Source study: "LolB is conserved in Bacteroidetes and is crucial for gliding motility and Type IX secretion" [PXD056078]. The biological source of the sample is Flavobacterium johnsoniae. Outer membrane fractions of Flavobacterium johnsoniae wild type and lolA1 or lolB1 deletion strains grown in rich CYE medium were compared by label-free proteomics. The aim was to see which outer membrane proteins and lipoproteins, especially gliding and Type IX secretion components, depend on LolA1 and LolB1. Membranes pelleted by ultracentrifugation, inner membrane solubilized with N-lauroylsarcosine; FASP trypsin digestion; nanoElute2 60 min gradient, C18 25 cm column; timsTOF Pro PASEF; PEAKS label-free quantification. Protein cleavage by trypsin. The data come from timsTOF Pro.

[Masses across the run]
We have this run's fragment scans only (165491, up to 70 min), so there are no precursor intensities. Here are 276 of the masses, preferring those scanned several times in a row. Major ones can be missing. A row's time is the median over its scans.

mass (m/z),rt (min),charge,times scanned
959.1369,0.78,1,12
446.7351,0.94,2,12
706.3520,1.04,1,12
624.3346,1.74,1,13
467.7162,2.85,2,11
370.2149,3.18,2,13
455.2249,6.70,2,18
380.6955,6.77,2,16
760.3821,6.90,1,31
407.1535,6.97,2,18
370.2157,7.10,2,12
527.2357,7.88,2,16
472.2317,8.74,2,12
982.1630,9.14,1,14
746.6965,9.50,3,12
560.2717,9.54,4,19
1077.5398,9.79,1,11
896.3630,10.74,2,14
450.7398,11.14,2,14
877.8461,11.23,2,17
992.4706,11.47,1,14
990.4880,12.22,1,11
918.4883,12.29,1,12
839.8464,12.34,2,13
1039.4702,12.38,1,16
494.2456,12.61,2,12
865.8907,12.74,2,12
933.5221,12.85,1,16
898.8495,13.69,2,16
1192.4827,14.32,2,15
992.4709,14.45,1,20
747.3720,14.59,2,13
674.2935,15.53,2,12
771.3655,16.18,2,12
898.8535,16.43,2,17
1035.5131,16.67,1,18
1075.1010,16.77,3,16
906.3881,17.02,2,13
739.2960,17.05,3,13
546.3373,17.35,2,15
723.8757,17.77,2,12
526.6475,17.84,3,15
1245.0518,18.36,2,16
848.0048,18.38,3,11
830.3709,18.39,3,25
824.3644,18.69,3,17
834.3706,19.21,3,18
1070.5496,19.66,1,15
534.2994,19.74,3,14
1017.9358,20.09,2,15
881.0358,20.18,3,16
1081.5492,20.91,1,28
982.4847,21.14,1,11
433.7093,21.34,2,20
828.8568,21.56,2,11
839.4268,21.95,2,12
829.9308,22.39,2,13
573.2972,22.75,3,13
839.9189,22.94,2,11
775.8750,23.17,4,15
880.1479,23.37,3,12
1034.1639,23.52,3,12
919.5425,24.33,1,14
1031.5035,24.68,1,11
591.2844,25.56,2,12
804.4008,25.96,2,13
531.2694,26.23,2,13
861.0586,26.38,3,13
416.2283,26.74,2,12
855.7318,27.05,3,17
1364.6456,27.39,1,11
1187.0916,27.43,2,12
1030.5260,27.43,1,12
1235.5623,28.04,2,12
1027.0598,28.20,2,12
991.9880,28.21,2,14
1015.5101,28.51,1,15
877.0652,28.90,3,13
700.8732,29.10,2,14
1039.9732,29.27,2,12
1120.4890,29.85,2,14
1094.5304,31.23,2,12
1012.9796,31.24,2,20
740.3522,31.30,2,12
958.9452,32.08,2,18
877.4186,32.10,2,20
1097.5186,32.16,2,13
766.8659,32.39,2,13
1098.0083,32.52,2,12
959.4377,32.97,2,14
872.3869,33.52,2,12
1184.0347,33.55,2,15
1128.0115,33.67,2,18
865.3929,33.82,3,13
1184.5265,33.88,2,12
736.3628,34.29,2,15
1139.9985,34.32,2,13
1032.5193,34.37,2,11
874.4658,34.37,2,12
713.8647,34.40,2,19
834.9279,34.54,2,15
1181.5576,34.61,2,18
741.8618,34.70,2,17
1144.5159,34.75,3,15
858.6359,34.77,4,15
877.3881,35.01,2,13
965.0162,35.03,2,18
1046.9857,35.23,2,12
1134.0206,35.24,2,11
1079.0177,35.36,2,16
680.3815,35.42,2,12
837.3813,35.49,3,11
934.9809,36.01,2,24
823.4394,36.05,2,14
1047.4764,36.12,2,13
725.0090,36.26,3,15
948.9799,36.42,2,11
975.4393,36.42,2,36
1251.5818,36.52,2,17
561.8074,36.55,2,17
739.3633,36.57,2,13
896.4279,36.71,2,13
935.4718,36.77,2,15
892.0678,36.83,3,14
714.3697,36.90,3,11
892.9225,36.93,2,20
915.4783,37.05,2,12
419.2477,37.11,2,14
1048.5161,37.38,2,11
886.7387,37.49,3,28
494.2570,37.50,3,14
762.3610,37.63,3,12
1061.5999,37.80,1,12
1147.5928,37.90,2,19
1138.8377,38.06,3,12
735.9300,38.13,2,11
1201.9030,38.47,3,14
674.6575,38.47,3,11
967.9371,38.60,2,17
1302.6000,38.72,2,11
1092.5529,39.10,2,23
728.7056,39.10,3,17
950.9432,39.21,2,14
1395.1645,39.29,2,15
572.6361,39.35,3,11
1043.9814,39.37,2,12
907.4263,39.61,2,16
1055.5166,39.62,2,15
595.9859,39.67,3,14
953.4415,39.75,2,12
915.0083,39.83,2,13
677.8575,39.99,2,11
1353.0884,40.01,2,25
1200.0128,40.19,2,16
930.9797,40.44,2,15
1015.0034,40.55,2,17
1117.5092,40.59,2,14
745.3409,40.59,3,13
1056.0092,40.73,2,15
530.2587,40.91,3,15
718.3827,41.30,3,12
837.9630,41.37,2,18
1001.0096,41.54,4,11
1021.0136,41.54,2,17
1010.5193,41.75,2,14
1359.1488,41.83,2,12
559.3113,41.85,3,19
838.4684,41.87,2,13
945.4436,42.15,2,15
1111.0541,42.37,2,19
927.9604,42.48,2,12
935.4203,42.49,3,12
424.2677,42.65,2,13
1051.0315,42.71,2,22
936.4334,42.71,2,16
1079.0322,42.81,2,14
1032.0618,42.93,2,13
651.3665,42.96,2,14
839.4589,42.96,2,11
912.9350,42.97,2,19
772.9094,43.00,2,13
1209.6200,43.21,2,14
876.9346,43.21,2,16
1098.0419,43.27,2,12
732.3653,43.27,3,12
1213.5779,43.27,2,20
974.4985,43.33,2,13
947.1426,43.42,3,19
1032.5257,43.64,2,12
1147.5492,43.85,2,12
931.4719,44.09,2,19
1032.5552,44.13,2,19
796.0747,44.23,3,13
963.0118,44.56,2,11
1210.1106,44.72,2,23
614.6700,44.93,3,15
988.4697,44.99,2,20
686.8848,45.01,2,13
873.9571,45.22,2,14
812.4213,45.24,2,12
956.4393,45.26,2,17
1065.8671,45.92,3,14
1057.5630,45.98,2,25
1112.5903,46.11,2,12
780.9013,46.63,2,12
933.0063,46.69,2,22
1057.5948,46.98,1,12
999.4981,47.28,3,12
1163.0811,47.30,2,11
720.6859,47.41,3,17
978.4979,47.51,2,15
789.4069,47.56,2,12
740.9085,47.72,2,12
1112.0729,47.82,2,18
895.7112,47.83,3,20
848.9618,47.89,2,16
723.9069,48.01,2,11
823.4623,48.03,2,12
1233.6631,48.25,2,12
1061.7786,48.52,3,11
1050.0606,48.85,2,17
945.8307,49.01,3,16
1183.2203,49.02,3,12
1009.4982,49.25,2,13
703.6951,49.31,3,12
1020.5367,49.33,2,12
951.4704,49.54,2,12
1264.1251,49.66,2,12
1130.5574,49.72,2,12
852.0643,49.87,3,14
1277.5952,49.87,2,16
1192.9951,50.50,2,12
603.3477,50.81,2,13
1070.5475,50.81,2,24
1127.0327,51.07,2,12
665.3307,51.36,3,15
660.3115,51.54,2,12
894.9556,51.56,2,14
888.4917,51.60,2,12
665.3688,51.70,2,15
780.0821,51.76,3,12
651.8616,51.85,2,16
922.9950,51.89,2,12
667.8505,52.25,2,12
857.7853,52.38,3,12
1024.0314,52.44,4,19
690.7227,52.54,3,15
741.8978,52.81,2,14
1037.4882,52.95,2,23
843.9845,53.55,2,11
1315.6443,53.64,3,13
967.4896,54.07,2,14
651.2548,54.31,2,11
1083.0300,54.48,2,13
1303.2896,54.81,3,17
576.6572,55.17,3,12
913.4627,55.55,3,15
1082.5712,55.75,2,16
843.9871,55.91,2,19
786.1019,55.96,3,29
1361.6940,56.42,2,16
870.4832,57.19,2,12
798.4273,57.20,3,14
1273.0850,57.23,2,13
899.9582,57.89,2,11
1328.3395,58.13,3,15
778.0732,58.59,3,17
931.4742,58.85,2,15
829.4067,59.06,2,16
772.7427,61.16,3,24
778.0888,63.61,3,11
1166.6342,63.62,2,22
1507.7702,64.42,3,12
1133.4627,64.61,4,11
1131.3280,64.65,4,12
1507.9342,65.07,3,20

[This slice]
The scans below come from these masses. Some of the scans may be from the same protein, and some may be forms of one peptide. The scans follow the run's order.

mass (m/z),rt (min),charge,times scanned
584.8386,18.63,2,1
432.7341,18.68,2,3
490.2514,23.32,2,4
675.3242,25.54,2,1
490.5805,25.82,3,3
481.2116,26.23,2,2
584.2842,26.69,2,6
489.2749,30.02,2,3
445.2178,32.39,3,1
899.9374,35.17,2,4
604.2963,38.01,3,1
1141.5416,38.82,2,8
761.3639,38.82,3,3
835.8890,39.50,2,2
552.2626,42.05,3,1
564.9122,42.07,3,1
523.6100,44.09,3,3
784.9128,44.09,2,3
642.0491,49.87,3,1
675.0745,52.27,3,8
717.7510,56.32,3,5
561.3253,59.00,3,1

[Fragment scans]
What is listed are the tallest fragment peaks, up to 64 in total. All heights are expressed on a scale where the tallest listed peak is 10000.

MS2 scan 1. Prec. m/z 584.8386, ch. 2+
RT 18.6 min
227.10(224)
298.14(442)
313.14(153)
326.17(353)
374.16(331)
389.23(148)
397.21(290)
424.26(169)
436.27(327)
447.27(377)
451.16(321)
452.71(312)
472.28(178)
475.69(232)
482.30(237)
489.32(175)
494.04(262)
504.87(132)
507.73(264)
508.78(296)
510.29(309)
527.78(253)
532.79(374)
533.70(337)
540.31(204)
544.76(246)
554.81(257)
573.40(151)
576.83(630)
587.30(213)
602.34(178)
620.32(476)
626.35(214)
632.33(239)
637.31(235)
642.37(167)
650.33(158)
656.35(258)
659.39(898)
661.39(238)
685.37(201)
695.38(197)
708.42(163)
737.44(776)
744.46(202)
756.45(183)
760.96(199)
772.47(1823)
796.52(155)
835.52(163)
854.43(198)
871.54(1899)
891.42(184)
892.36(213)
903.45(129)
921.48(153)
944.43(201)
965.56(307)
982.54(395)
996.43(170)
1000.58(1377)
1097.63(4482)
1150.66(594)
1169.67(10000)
Fragment ions: 659.39 [y5], 772.47 [y6], 871.54 [y7], 436.27 [y7^2+], 1000.58 [y8], 1097.63 [y9], 298.14 [b3], 397.21 [b4], 510.29 [b5], 447.27 [b8^2+], 540.31 [y9-H2O^2+], 482.30 [a5], 326.17 [int PEV]
Possible peptides: {"APEVILRNEK": "confident, 99%"}

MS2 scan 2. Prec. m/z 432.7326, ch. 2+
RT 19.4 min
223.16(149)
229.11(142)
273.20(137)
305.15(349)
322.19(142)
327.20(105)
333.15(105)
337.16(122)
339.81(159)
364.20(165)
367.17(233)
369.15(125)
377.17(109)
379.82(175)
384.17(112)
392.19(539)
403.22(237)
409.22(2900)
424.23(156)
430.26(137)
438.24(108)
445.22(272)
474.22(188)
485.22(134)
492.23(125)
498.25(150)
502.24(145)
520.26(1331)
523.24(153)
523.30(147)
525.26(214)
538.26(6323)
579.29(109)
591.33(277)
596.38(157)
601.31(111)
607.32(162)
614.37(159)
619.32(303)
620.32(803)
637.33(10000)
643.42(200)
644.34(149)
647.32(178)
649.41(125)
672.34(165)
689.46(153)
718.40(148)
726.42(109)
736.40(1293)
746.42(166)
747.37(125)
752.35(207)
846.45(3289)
Fragment ions: 322.19 [y2], 409.22 [y3], 538.26 [y4], 637.33 [y5], 736.40 [y6], 327.20 [b3], 392.19 [y3-NH3], 520.26 [y4-H2O], 619.32 [y5-H2O], 620.32 [y5-NH3], 438.24 [b4-H2O], 525.26 [b5-H2O], 672.34 [b6-H2O]
Possible peptides: {"QVVESFR": "confident, 99%"}

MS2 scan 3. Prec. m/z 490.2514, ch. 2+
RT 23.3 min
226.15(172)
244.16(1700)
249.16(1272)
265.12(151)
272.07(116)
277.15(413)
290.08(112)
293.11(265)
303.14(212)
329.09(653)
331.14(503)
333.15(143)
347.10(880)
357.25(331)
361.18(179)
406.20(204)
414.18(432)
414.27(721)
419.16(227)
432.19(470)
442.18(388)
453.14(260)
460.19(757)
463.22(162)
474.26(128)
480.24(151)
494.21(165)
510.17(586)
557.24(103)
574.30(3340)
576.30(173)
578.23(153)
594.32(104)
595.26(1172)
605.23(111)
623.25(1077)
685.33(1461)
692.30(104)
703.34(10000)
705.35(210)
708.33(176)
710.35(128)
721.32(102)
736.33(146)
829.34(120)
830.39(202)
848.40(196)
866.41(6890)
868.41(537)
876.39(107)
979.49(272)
Fragment ions: 244.16 [y2], 357.25 [y3], 414.27 [y4], 574.30 [y5], 703.34 [y6], 866.41 [y7], 277.15 [b2], 406.20 [b3], 623.25 [b5], 226.15 [y2-H2O], 685.33 [y6-H2O], 848.40 [y7-H2O], 249.16 [a2], 595.26 [a5], 979.49 [precursor], 265.12 [int YE-CO], 293.11 [int YE], 329.09 [int EC[Carbamidomethyl]G-H2O], 331.14 [int C[Carbamidomethyl]GL], 347.10 [int EC[Carbamidomethyl]G], 453.14 [int YEC[Carbamidomethyl]], 460.19 [int EC[Carbamidomethyl]GL], 510.17 [int YEC[Carbamidomethyl]G]
Possible peptides: {"LYEC[Carbamidomethyl]GLPK": "confident, 99%"}

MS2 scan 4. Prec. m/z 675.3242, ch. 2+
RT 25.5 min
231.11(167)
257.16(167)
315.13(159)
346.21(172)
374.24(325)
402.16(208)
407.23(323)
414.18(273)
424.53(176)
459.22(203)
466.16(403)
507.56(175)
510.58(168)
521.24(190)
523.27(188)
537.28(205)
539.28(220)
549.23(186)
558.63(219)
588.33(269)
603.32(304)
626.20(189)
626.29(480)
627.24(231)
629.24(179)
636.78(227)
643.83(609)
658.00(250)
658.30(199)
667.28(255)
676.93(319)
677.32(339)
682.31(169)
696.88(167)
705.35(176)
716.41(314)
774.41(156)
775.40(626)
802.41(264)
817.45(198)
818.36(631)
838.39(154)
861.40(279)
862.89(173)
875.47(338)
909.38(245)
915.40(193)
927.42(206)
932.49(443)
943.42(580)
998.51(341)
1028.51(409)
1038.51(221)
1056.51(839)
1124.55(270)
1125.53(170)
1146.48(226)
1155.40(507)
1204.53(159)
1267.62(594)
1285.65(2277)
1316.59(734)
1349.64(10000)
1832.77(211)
Fragment ions: 407.23 [y3], 626.29 [b5], 943.42 [b7], 1056.51 [b8], 521.24 [y4-NH3], 1349.64 [precursor]
Possible peptides: {"ENRPEWMIM[Oxidation]K": "fairly confident, 90%"}

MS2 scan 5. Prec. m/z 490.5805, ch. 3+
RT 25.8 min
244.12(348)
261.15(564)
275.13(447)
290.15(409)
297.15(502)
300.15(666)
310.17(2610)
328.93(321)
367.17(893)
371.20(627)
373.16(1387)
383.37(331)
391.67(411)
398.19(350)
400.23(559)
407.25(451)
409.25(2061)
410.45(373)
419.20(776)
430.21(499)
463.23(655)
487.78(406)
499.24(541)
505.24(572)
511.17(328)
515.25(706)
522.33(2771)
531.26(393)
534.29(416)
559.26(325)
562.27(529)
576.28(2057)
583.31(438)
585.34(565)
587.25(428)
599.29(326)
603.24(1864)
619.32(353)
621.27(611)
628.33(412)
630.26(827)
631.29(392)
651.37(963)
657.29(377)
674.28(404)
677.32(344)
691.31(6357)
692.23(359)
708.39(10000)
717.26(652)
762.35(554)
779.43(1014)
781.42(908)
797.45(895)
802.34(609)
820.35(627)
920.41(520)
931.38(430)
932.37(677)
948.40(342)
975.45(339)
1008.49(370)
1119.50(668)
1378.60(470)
Fragment ions: 310.17 [y2], 409.25 [y3], 522.33 [y4], 651.37 [y5], 708.39 [y6], 779.43 [y7], 1008.49 [y9], 576.28 [b5], 691.31 [b6], 762.35 [b7], 948.40 [b9], 531.26 [b10^2+], 297.15 [b3-H2O], 559.26 [b5-NH3], 674.28 [b6-NH3], 373.16 [b7-NH3^2+], 802.34 [b8-NH3], 931.38 [b9-NH3], 920.41 [a9], 300.15 [int GEL], 371.20 [int AGEL]
Possible peptides: {"AKDFNDAGELVYK": "confident, 99%"}

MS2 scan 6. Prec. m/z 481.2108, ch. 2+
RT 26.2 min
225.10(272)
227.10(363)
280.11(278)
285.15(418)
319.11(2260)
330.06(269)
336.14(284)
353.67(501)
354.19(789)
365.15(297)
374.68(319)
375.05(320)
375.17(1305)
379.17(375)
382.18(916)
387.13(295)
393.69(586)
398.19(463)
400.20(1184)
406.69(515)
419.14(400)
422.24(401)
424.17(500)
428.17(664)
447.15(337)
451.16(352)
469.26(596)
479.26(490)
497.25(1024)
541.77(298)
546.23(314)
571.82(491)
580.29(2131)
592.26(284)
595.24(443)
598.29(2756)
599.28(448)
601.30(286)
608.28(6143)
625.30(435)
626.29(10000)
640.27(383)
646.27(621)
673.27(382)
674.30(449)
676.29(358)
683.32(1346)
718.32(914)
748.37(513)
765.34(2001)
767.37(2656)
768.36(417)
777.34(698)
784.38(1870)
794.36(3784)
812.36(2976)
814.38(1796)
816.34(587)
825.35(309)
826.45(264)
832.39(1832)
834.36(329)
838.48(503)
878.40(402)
Fragment ions: 336.14 [y2], 718.32 [y5], 832.39 [y6], 400.20 [b3], 497.25 [b4], 626.29 [b5], 812.36 [b6], 406.69 [b6^2+], 814.38 [y6-H2O], 382.18 [b3-H2O], 608.28 [b5-H2O], 794.36 [b6-H2O], 598.29 [a5], 227.10 [int PE]
Possible peptides: {"ENRPEWM": "confident, 99%"}

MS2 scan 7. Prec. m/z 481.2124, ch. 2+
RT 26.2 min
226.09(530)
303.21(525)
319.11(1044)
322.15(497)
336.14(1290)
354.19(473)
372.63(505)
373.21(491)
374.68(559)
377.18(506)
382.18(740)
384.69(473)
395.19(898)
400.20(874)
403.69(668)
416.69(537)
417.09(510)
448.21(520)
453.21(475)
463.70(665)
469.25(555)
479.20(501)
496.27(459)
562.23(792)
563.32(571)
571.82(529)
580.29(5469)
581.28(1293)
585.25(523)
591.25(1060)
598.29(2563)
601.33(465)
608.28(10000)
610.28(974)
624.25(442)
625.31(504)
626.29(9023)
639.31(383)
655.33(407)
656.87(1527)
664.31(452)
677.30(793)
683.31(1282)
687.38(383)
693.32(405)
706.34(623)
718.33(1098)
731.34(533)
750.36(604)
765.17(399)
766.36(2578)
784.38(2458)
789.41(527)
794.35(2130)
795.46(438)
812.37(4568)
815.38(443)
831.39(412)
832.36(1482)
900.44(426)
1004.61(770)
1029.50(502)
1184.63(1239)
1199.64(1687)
The same precursor as scan 6 and at about the same time. The peaks in common include scan 6's b3, b5, b6, y2 and y5.
Fragment ions: 336.14 [y2], 562.23 [y4], 718.33 [y5], 832.36 [y6], 416.69 [y6^2+], 400.20 [b3], 626.29 [b5], 812.37 [b6], 382.18 [b3-H2O], 608.28 [b5-H2O], 794.35 [b6-H2O], 598.29 [a5]
Possible peptides: {"ENRPEWM": "confident, 98%"}

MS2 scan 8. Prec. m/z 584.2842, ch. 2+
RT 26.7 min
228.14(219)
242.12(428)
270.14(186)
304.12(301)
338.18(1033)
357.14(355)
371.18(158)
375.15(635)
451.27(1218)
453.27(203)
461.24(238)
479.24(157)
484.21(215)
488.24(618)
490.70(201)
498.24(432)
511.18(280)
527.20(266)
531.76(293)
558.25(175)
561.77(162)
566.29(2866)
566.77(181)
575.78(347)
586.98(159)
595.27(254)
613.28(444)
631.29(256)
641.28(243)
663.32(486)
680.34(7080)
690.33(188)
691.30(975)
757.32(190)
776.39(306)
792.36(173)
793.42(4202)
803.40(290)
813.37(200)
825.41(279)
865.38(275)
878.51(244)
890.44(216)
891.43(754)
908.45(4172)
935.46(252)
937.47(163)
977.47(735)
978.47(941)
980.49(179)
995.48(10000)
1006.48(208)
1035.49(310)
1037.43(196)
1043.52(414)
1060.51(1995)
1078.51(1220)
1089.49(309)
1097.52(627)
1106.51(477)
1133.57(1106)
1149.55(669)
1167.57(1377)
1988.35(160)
Fragment ions: 338.18 [y2], 451.27 [y3], 566.29 [y4], 680.34 [y5], 793.42 [y6], 908.45 [y7], 995.48 [y8], 498.24 [y8^2+], 375.15 [b4], 776.39 [y6-NH3], 890.44 [y7-H2O], 977.47 [y8-H2O], 1078.51 [y9-H2O], 242.12 [b3-H2O], 357.14 [b4-H2O], 813.37 [b8-NH3]
Possible peptides: {"ATSDLNDLYR": "confident, 99%"}

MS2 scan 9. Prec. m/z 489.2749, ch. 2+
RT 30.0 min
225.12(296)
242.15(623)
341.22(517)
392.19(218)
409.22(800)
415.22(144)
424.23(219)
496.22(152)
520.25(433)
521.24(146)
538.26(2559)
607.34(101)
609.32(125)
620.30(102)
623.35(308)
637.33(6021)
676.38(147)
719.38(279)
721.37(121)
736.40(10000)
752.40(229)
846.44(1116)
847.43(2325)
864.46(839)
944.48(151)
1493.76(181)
Relative to scan 2, this peptide measures about 113.08 Da heavier. The peaks in common include that scan's y3, y4, y5 and y6.
Fragment ions: 409.22 [y3], 538.26 [y4], 637.33 [y5], 736.40 [y6], 864.46 [y7], 242.15 [b2], 341.22 [b3], 392.19 [y3-NH3], 520.25 [y4-H2O], 521.24 [y4-NH3], 620.30 [y5-NH3], 719.38 [y6-NH3], 846.44 [y7-H2O], 847.43 [y7-NH3], 225.12 [b2-NH3]
Possible peptides: {"LQVVESFR": "confident, 99%"}

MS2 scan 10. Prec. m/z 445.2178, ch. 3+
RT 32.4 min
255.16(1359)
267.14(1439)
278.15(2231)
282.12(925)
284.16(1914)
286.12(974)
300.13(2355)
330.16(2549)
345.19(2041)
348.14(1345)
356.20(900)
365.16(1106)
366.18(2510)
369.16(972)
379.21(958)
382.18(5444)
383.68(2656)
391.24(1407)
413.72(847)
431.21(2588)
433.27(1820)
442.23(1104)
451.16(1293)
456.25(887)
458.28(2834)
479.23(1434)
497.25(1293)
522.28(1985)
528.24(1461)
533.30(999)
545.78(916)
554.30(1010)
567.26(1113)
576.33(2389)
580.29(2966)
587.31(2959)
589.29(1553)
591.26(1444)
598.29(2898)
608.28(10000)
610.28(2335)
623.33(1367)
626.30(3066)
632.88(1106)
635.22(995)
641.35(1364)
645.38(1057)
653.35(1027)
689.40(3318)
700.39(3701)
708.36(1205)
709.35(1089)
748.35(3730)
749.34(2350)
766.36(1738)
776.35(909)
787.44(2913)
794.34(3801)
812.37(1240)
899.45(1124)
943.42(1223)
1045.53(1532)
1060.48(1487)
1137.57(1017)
Against scan 4, the neutral mass is about 16.00 Da lighter. Shared peaks include scan 4's b5 and b7. Moved by the same mass: that scan's y3 to 391.24.
Fragment ions: 278.15 [y2], 391.24 [y3], 522.28 [y4], 708.36 [y5], 545.78 [y8^2+], 497.25 [b4], 626.30 [b5], 812.37 [b6], 943.42 [b7], 382.18 [b3-H2O], 608.28 [b5-H2O], 794.34 [b6-H2O], 431.21 [int WMI]
Possible peptides: {"ENRPEWMIMK": "confident, 99%"}

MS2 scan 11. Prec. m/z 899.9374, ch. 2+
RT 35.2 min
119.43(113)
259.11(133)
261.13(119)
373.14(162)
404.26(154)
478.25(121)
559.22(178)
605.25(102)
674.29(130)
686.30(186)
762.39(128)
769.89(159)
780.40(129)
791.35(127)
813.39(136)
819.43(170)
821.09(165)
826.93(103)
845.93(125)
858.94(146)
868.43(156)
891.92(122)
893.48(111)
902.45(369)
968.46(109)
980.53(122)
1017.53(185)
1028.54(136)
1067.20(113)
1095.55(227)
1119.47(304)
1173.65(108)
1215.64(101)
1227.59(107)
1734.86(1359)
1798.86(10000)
Fragment ions: 404.26 [y3], 780.40 [y6], 893.48 [y7], 980.53 [y8], 1095.55 [y9], 769.89 [y13^2+], 261.13 [b2], 605.25 [b5], 762.39 [y6-H2O], 1798.86 [precursor]
Possible peptides: {"M[Oxidation]LQESVDSLFDNTRK": "fairly confident, 90%"}

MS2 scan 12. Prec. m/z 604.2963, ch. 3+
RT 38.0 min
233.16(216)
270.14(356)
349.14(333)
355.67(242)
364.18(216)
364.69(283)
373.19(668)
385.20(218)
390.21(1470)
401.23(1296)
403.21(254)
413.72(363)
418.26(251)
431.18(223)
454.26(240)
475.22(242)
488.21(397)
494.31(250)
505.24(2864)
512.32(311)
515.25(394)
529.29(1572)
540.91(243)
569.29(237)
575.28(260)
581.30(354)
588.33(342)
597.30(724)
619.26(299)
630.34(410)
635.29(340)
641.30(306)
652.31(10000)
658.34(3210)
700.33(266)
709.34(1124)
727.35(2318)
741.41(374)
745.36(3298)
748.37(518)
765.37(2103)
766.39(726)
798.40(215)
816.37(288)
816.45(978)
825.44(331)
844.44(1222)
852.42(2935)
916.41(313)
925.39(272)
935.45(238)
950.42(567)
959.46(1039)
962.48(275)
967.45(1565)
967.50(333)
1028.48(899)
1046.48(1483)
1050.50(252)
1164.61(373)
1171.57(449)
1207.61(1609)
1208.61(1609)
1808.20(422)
Fragment ions: 390.21 [y3], 505.24 [y4], 652.31 [y5], 765.37 [y6], 852.42 [y7], 967.45 [y8], 401.23 [b3], 529.29 [b4], 658.34 [b5], 745.36 [b6], 373.19 [b6^2+], 844.44 [b7], 959.46 [b8], 1046.48 [b9], 488.21 [y4-NH3], 635.29 [y5-NH3], 748.37 [y6-NH3], 950.42 [y8-NH3], 475.22 [y8-H2O^2+], 270.14 [b2-H2O], 641.30 [b5-NH3], 727.35 [b6-H2O], 364.18 [b6-H2O^2+], 413.72 [b7-H2O^2+], 1028.48 [b9-H2O], 515.25 [b9-NH3^2+], 630.34 [a5]
Possible peptides: {"RMLQESVDSLFDNTR": "confident, 99%"}

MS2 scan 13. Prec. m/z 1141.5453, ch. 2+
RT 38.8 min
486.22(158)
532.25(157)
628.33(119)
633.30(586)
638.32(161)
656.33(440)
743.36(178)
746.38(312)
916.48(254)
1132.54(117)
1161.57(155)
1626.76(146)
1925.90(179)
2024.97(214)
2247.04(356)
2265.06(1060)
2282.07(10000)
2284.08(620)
Fragment ions: 532.25 [y4], 633.30 [y5], 746.38 [y6], 916.48 [y8], 1161.57 [y10], 1626.76 [y14], 1925.90 [y17], 2024.97 [y18], 486.22 [b4], 656.33 [b6], 743.36 [b7], 638.32 [b6-H2O], 628.33 [a6], 1132.54 [precursor-H2O^2+], 2282.07 [precursor]
Possible peptides: {"EQVEGISTNYNMGLITNNER": "confident, 99%"}

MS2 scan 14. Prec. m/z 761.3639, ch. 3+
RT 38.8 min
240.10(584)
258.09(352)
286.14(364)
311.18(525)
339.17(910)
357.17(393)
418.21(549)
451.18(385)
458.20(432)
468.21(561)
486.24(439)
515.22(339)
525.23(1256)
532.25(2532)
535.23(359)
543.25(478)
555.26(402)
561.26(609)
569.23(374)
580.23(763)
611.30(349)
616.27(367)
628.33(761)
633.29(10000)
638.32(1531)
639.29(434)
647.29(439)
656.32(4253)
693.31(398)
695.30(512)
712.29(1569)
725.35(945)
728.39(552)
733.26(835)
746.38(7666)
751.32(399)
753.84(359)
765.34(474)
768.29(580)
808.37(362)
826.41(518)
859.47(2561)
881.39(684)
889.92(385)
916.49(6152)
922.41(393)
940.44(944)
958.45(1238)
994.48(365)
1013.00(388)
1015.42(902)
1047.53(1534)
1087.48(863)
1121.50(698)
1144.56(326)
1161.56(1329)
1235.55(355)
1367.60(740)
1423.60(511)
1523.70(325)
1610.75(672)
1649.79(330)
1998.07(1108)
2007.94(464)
Same neutral mass as scan 13, in a different charge state and at about the same time. Shared peaks include scan 13's b6, y4, y5, y6, y8 and y10.
Fragment ions: 418.21 [y3], 532.25 [y4], 633.29 [y5], 746.38 [y6], 859.47 [y7], 916.49 [y8], 1047.53 [y9], 1161.56 [y10], 1013.00 [y18^2+], 357.17 [b3], 543.25 [b5], 656.32 [b6], 958.45 [b9], 1121.50 [b10], 1235.55 [b11], 1423.60 [b13], 1649.79 [b15], 515.22 [y4-NH3], 616.27 [y5-NH3], 1144.56 [y10-NH3], 889.92 [y16-H2O^2+], 2007.94 [y18-NH3], 240.10 [b2-H2O], 339.17 [b3-H2O], 468.21 [b4-H2O], 525.23 [b5-H2O], 638.32 [b6-H2O], 639.29 [b6-NH3], 725.35 [b7-H2O], 826.41 [b8-H2O], 940.44 [b9-H2O], 628.33 [a6]
Possible peptides: {"EQVEGISTNYNMGLITNNER": "confident, 99%"}

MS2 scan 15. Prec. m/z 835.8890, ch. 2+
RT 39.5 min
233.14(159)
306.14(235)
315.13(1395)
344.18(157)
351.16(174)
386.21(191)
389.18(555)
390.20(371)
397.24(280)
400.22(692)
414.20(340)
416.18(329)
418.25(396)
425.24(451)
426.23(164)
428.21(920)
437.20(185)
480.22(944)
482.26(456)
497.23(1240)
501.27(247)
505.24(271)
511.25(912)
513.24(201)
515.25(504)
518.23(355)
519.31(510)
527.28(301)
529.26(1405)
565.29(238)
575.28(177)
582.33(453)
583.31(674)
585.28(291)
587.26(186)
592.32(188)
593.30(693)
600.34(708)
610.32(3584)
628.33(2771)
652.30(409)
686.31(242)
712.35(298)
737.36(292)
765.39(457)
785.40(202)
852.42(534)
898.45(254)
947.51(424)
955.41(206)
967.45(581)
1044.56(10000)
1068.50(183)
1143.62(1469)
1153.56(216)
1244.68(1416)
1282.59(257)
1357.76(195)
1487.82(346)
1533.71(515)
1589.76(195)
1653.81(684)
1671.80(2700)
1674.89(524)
Against scan 11, this peptide measures about 128.10 Da lighter. Shifted by that mass: that scan's y6 to 652.30 (y5 here), y7 to 765.39 (y6 here), y8 to 852.42 (y7 here), y9 to 967.45 (y8 here).
Fragment ions: 390.20 [y3], 505.24 [y4], 652.30 [y5], 765.39 [y6], 852.42 [y7], 967.45 [y8], 1153.56 [y10], 1282.59 [y11], 389.18 [b3], 518.23 [b4], 686.31 [b6-H2O], 233.14 [a2]
Possible peptides: {"M[Oxidation]LQESVDSLFDNTR": "fairly confident, 90%"}
Further peaks fit a co-eluting peptide: GQEITVPGEEITSAIK (2+, m/z 836.45): 315.13 [b3], 428.21 [b4], 519.31 [y5], 529.26 [b5], 628.33 [b6], 947.51 [y9], 1044.56 [y10], 1143.62 [y11], 1244.68 [y12], 1357.76 [y13]

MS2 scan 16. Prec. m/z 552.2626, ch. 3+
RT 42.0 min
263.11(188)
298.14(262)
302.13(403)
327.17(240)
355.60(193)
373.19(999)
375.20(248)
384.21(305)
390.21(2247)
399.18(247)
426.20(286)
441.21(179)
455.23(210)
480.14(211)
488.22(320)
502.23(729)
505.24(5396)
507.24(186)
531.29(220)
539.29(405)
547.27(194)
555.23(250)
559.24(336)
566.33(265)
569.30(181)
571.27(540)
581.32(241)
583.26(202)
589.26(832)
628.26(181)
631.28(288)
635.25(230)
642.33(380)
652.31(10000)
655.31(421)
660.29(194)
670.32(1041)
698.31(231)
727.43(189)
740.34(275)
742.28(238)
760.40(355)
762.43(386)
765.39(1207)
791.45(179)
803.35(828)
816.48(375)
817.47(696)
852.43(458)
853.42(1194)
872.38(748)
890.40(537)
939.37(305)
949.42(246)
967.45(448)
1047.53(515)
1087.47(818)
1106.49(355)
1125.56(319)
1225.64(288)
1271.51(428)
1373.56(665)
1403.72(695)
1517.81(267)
Compared with scan 15, the neutral mass is about 16.00 Da lighter. Shared peaks include that scan's y3, y4, y5, y6, y7 and y8. Shifted by that mass: that scan's b3 to 373.19, b4 to 502.23.
Fragment ions: 390.21 [y3], 505.24 [y4], 652.31 [y5], 765.39 [y6], 852.43 [y7], 967.45 [y8], 373.19 [b3], 502.23 [b4], 589.26 [b5], 803.35 [b7], 890.40 [b8], 949.42 [y8-H2O], 670.32 [b6-H2O], 872.38 [b8-H2O], 302.13 [int SVD]
Possible peptides: {"MLQESVDSLFDNTR": "confident, 99%"}

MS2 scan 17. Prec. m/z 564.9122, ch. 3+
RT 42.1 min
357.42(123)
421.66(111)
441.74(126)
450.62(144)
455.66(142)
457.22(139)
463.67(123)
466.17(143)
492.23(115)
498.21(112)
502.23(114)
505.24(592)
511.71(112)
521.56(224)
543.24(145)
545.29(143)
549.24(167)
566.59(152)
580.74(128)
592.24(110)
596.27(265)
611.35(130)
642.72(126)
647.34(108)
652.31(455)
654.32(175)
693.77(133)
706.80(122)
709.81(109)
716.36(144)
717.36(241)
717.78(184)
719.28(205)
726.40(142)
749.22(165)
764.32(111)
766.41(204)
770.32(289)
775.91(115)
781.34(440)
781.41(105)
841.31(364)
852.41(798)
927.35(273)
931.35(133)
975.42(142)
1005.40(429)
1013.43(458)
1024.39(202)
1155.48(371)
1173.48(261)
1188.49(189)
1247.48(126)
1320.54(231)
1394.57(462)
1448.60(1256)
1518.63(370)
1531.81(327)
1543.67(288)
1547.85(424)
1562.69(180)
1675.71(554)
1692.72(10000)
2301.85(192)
Compared with scan 16, the neutral mass is about 37.95 Da heavier. The peaks in common include that scan's b4, y4, y5 and y7. Moved by the same mass: scan 16's b7 to 841.31, y8 to 1005.40.
Fragment ions: 505.24 [y4], 652.31 [y5], 852.41 [y7], 1005.40 [y8], 1320.54 [y11], 1448.60 [y12], 781.34 [y13^2+], 502.23 [b4], 841.31 [b7], 1188.49 [b10], 1518.63 [b13], 1173.48 [y10-H2O], 1543.67 [y13-H2O], 1024.39 [b9-NH3], 1692.72 [precursor]
Possible peptides: {"MLQESVDSLFDNTR with a calcium ion in place of two protons (+37.947 Da) (unlocalised)": "fairly confident, 90%"}

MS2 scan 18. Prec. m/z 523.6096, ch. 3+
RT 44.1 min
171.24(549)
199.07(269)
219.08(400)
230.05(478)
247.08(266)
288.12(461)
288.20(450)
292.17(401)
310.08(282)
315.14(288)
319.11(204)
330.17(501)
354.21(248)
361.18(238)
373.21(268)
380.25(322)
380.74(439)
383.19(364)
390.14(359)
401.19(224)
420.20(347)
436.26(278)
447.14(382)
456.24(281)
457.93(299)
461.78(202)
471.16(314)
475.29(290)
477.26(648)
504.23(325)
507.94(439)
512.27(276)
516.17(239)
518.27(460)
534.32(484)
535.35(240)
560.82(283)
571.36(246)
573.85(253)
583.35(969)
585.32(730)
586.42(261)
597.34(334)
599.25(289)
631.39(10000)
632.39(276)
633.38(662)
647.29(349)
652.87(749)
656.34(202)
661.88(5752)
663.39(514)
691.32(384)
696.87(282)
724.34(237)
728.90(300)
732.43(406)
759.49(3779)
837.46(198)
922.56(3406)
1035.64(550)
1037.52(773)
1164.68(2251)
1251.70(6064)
Fragment ions: 631.39 [y5], 759.49 [y6], 380.25 [y6^2+], 922.56 [y7], 461.78 [y7^2+], 1035.64 [y8], 1164.68 [y9], 1251.70 [y10], 661.88 [y11^2+], 247.08 [b2], 573.85 [y9-H2O^2+], 652.87 [y11-H2O^2+], 516.17 [b5-H2O], 219.08 [a2], 288.12 [int ASE], 330.17 [int SEL]
Possible peptides: {"DMASELYKPFVIR": "confident, 99%"}

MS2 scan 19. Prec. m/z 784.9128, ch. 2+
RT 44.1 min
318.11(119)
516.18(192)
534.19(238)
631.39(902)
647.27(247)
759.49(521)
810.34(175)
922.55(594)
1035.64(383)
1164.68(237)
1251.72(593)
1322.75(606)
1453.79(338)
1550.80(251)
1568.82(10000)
Same neutral mass as scan 18, in a different charge state and at about the same time. Recurring here: that scan's y5, y6, y7, y8, y9 and y10.
Fragment ions: 631.39 [y5], 759.49 [y6], 922.55 [y7], 1035.64 [y8], 1164.68 [y9], 1251.72 [y10], 1322.75 [y11], 1453.79 [y12], 318.11 [b3], 534.19 [b5], 647.27 [b6], 810.34 [b7], 516.18 [b5-H2O], 1568.82 [precursor]
Possible peptides: {"DMASELYKPFVIR": "confident, 99%"}

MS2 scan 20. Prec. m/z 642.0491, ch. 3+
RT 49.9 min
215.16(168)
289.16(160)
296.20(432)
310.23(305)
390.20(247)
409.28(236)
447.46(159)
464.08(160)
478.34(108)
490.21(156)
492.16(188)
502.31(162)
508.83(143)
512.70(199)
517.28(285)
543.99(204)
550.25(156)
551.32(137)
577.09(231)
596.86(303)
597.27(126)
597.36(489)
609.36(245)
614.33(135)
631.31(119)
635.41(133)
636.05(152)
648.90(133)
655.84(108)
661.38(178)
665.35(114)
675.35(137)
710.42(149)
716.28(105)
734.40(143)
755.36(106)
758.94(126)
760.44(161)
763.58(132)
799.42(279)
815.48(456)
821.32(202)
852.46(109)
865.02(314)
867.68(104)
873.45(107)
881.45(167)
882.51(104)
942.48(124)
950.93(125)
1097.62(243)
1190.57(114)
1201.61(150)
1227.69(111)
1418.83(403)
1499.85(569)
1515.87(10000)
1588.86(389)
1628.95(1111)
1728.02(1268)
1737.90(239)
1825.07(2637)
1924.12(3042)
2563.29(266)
Fragment ions: 289.16 [y3], 517.28 [y5], 614.33 [y6], 596.86 [y11^2+], 661.38 [y12^2+], 1418.83 [y13], 1515.87 [y14], 1628.95 [y15], 1728.02 [y16], 1825.07 [y17], 296.20 [b3], 409.28 [b4], 597.36 [b11-H2O^2+], 636.05 [precursor-H2O^3+]
Possible peptides: {"VPVIPPELRPLVPLDGGR": "confident, 99%"}

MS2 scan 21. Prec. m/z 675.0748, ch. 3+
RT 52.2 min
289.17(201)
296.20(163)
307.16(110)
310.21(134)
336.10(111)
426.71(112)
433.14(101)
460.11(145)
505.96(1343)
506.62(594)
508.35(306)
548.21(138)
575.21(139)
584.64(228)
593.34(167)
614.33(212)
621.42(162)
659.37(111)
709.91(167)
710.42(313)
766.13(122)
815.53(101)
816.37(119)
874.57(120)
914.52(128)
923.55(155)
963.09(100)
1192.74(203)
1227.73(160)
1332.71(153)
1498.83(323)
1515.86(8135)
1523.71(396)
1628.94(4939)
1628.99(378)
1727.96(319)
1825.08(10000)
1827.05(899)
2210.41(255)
Relative to scan 20, this peptide measures about 99.08 Da heavier. The peaks in common include that scan's y6, y14, y15 and y17. Moved by the same mass: that scan's b4 to 508.35 (b5 here).
Fragment ions: 614.33 [y6], 923.55 [y9], 1192.74 [y11], 709.91 [y13^2+], 1515.86 [y14], 1628.94 [y15], 1825.08 [y17], 296.20 [b3], 508.35 [b5], 1498.83 [y14-NH3], 310.21 [int PVI], 593.34 [int PPELR]
Possible peptides: {"VVPVIPPELRPLVPLDGGR": "fairly confident, 90%"}

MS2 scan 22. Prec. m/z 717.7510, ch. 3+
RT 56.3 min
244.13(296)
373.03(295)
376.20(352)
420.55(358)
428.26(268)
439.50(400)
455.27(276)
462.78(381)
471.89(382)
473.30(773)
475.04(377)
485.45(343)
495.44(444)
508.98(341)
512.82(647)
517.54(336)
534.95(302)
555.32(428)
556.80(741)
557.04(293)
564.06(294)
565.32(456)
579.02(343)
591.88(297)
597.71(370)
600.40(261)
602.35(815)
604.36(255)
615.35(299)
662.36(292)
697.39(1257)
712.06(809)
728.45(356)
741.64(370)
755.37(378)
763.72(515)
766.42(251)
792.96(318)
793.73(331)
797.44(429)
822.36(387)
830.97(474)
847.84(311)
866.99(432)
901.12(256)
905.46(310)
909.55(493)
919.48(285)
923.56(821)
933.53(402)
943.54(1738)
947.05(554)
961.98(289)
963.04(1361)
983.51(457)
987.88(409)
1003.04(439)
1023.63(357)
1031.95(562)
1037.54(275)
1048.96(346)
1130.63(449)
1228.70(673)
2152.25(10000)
Fragment ions: 473.30 [y4], 602.35 [y5], 943.54 [y8], 565.32 [y9^2+], 1228.70 [y10], 963.04 [y16^2+], 923.56 [b8], 662.36 [b11^2+], 556.80 [y9-NH3^2+], 830.97 [b14-H2O^2+]
Possible peptides: {"IIDKKEPVVWDILENVIK": "fairly confident, 90%"}

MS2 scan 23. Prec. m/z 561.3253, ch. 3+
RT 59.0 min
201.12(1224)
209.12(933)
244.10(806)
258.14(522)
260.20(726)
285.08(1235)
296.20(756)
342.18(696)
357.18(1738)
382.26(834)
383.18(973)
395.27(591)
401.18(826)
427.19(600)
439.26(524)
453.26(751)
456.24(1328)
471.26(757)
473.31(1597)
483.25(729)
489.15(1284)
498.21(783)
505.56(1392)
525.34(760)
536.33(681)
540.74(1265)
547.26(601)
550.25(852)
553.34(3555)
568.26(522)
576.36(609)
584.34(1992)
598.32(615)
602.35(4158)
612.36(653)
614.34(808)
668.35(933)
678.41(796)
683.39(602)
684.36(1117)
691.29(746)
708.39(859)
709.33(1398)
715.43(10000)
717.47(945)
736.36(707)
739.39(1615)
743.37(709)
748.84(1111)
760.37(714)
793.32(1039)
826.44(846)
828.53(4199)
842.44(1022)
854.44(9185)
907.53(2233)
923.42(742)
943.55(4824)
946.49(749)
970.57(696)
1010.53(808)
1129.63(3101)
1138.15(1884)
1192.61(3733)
Against scan 22, this peptide measures about 469.28 Da lighter. The peaks in common include scan 22's y4, y5 and y8.
Fragment ions: 260.20 [y2], 473.31 [y4], 602.35 [y5], 715.43 [y6], 828.53 [y7], 943.55 [y8], 1129.63 [y9], 258.14 [b2], 553.34 [b5], 854.44 [b7], 584.34 [y5-H2O], 1192.61 [b10-NH3], 525.34 [a5], 826.44 [a7], 244.10 [int EN], 296.20 [int PVV], 357.18 [int LEN], 401.18 [int VWD]
Possible peptides: {"KEPVVWDILENVIK": "confident, 99%"}

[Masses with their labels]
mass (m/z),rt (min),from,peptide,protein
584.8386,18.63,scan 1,APEVILRNEK,rpoC
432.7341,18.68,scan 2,QVVESFR,rpoC
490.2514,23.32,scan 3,LYEC[Carbamidomethyl]GLPK,rpoC
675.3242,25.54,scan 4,ENRPEWMIM[Oxidation]K,rpoC
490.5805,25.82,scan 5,AKDFNDAGELVYK,rpoC
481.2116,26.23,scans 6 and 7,ENRPEWM,rpoC
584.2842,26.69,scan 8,ATSDLNDLYR,rpoC
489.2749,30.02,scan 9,LQVVESFR,rpoC
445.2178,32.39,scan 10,ENRPEWMIMK,rpoC
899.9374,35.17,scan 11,M[Oxidation]LQESVDSLFDNTRK,rpoC
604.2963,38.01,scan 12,RMLQESVDSLFDNTR,rpoC
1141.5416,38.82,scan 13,EQVEGISTNYNMGLITNNER,rpoC
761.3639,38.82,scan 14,EQVEGISTNYNMGLITNNER,rpoC
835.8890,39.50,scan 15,M[Oxidation]LQESVDSLFDNTR,rpoC
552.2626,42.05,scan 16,MLQESVDSLFDNTR,rpoC
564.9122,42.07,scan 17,"MLQESVDSLFDNTR, carrying a calcium ion in place of two protons (+37.947 Da) at an undetermined site",rpoC
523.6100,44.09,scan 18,DMASELYKPFVIR,rpoC
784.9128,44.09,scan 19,DMASELYKPFVIR,rpoC
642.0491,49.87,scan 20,VPVIPPELRPLVPLDGGR,rpoC
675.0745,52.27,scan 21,VVPVIPPELRPLVPLDGGR,rpoC
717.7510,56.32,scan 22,IIDKKEPVVWDILENVIK,rpoC
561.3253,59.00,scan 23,KEPVVWDILENVIK,rpoC

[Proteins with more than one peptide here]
- Scans 1, 2, 3, 4, 5, 6, 7, 8, 9, 10, 11, 12, 13, 14, 15, 16, 17, 18, 19, 20, 21, 22 and 23: 17 peptides of DNA-directed RNA polymerase subunit beta' (rpoC, A5FIJ4). These scans cover residues 238-245, 252-280, 282-291, 308-333, 384-404, 421-438, 578-590 and 679-698 of its 1436 residues.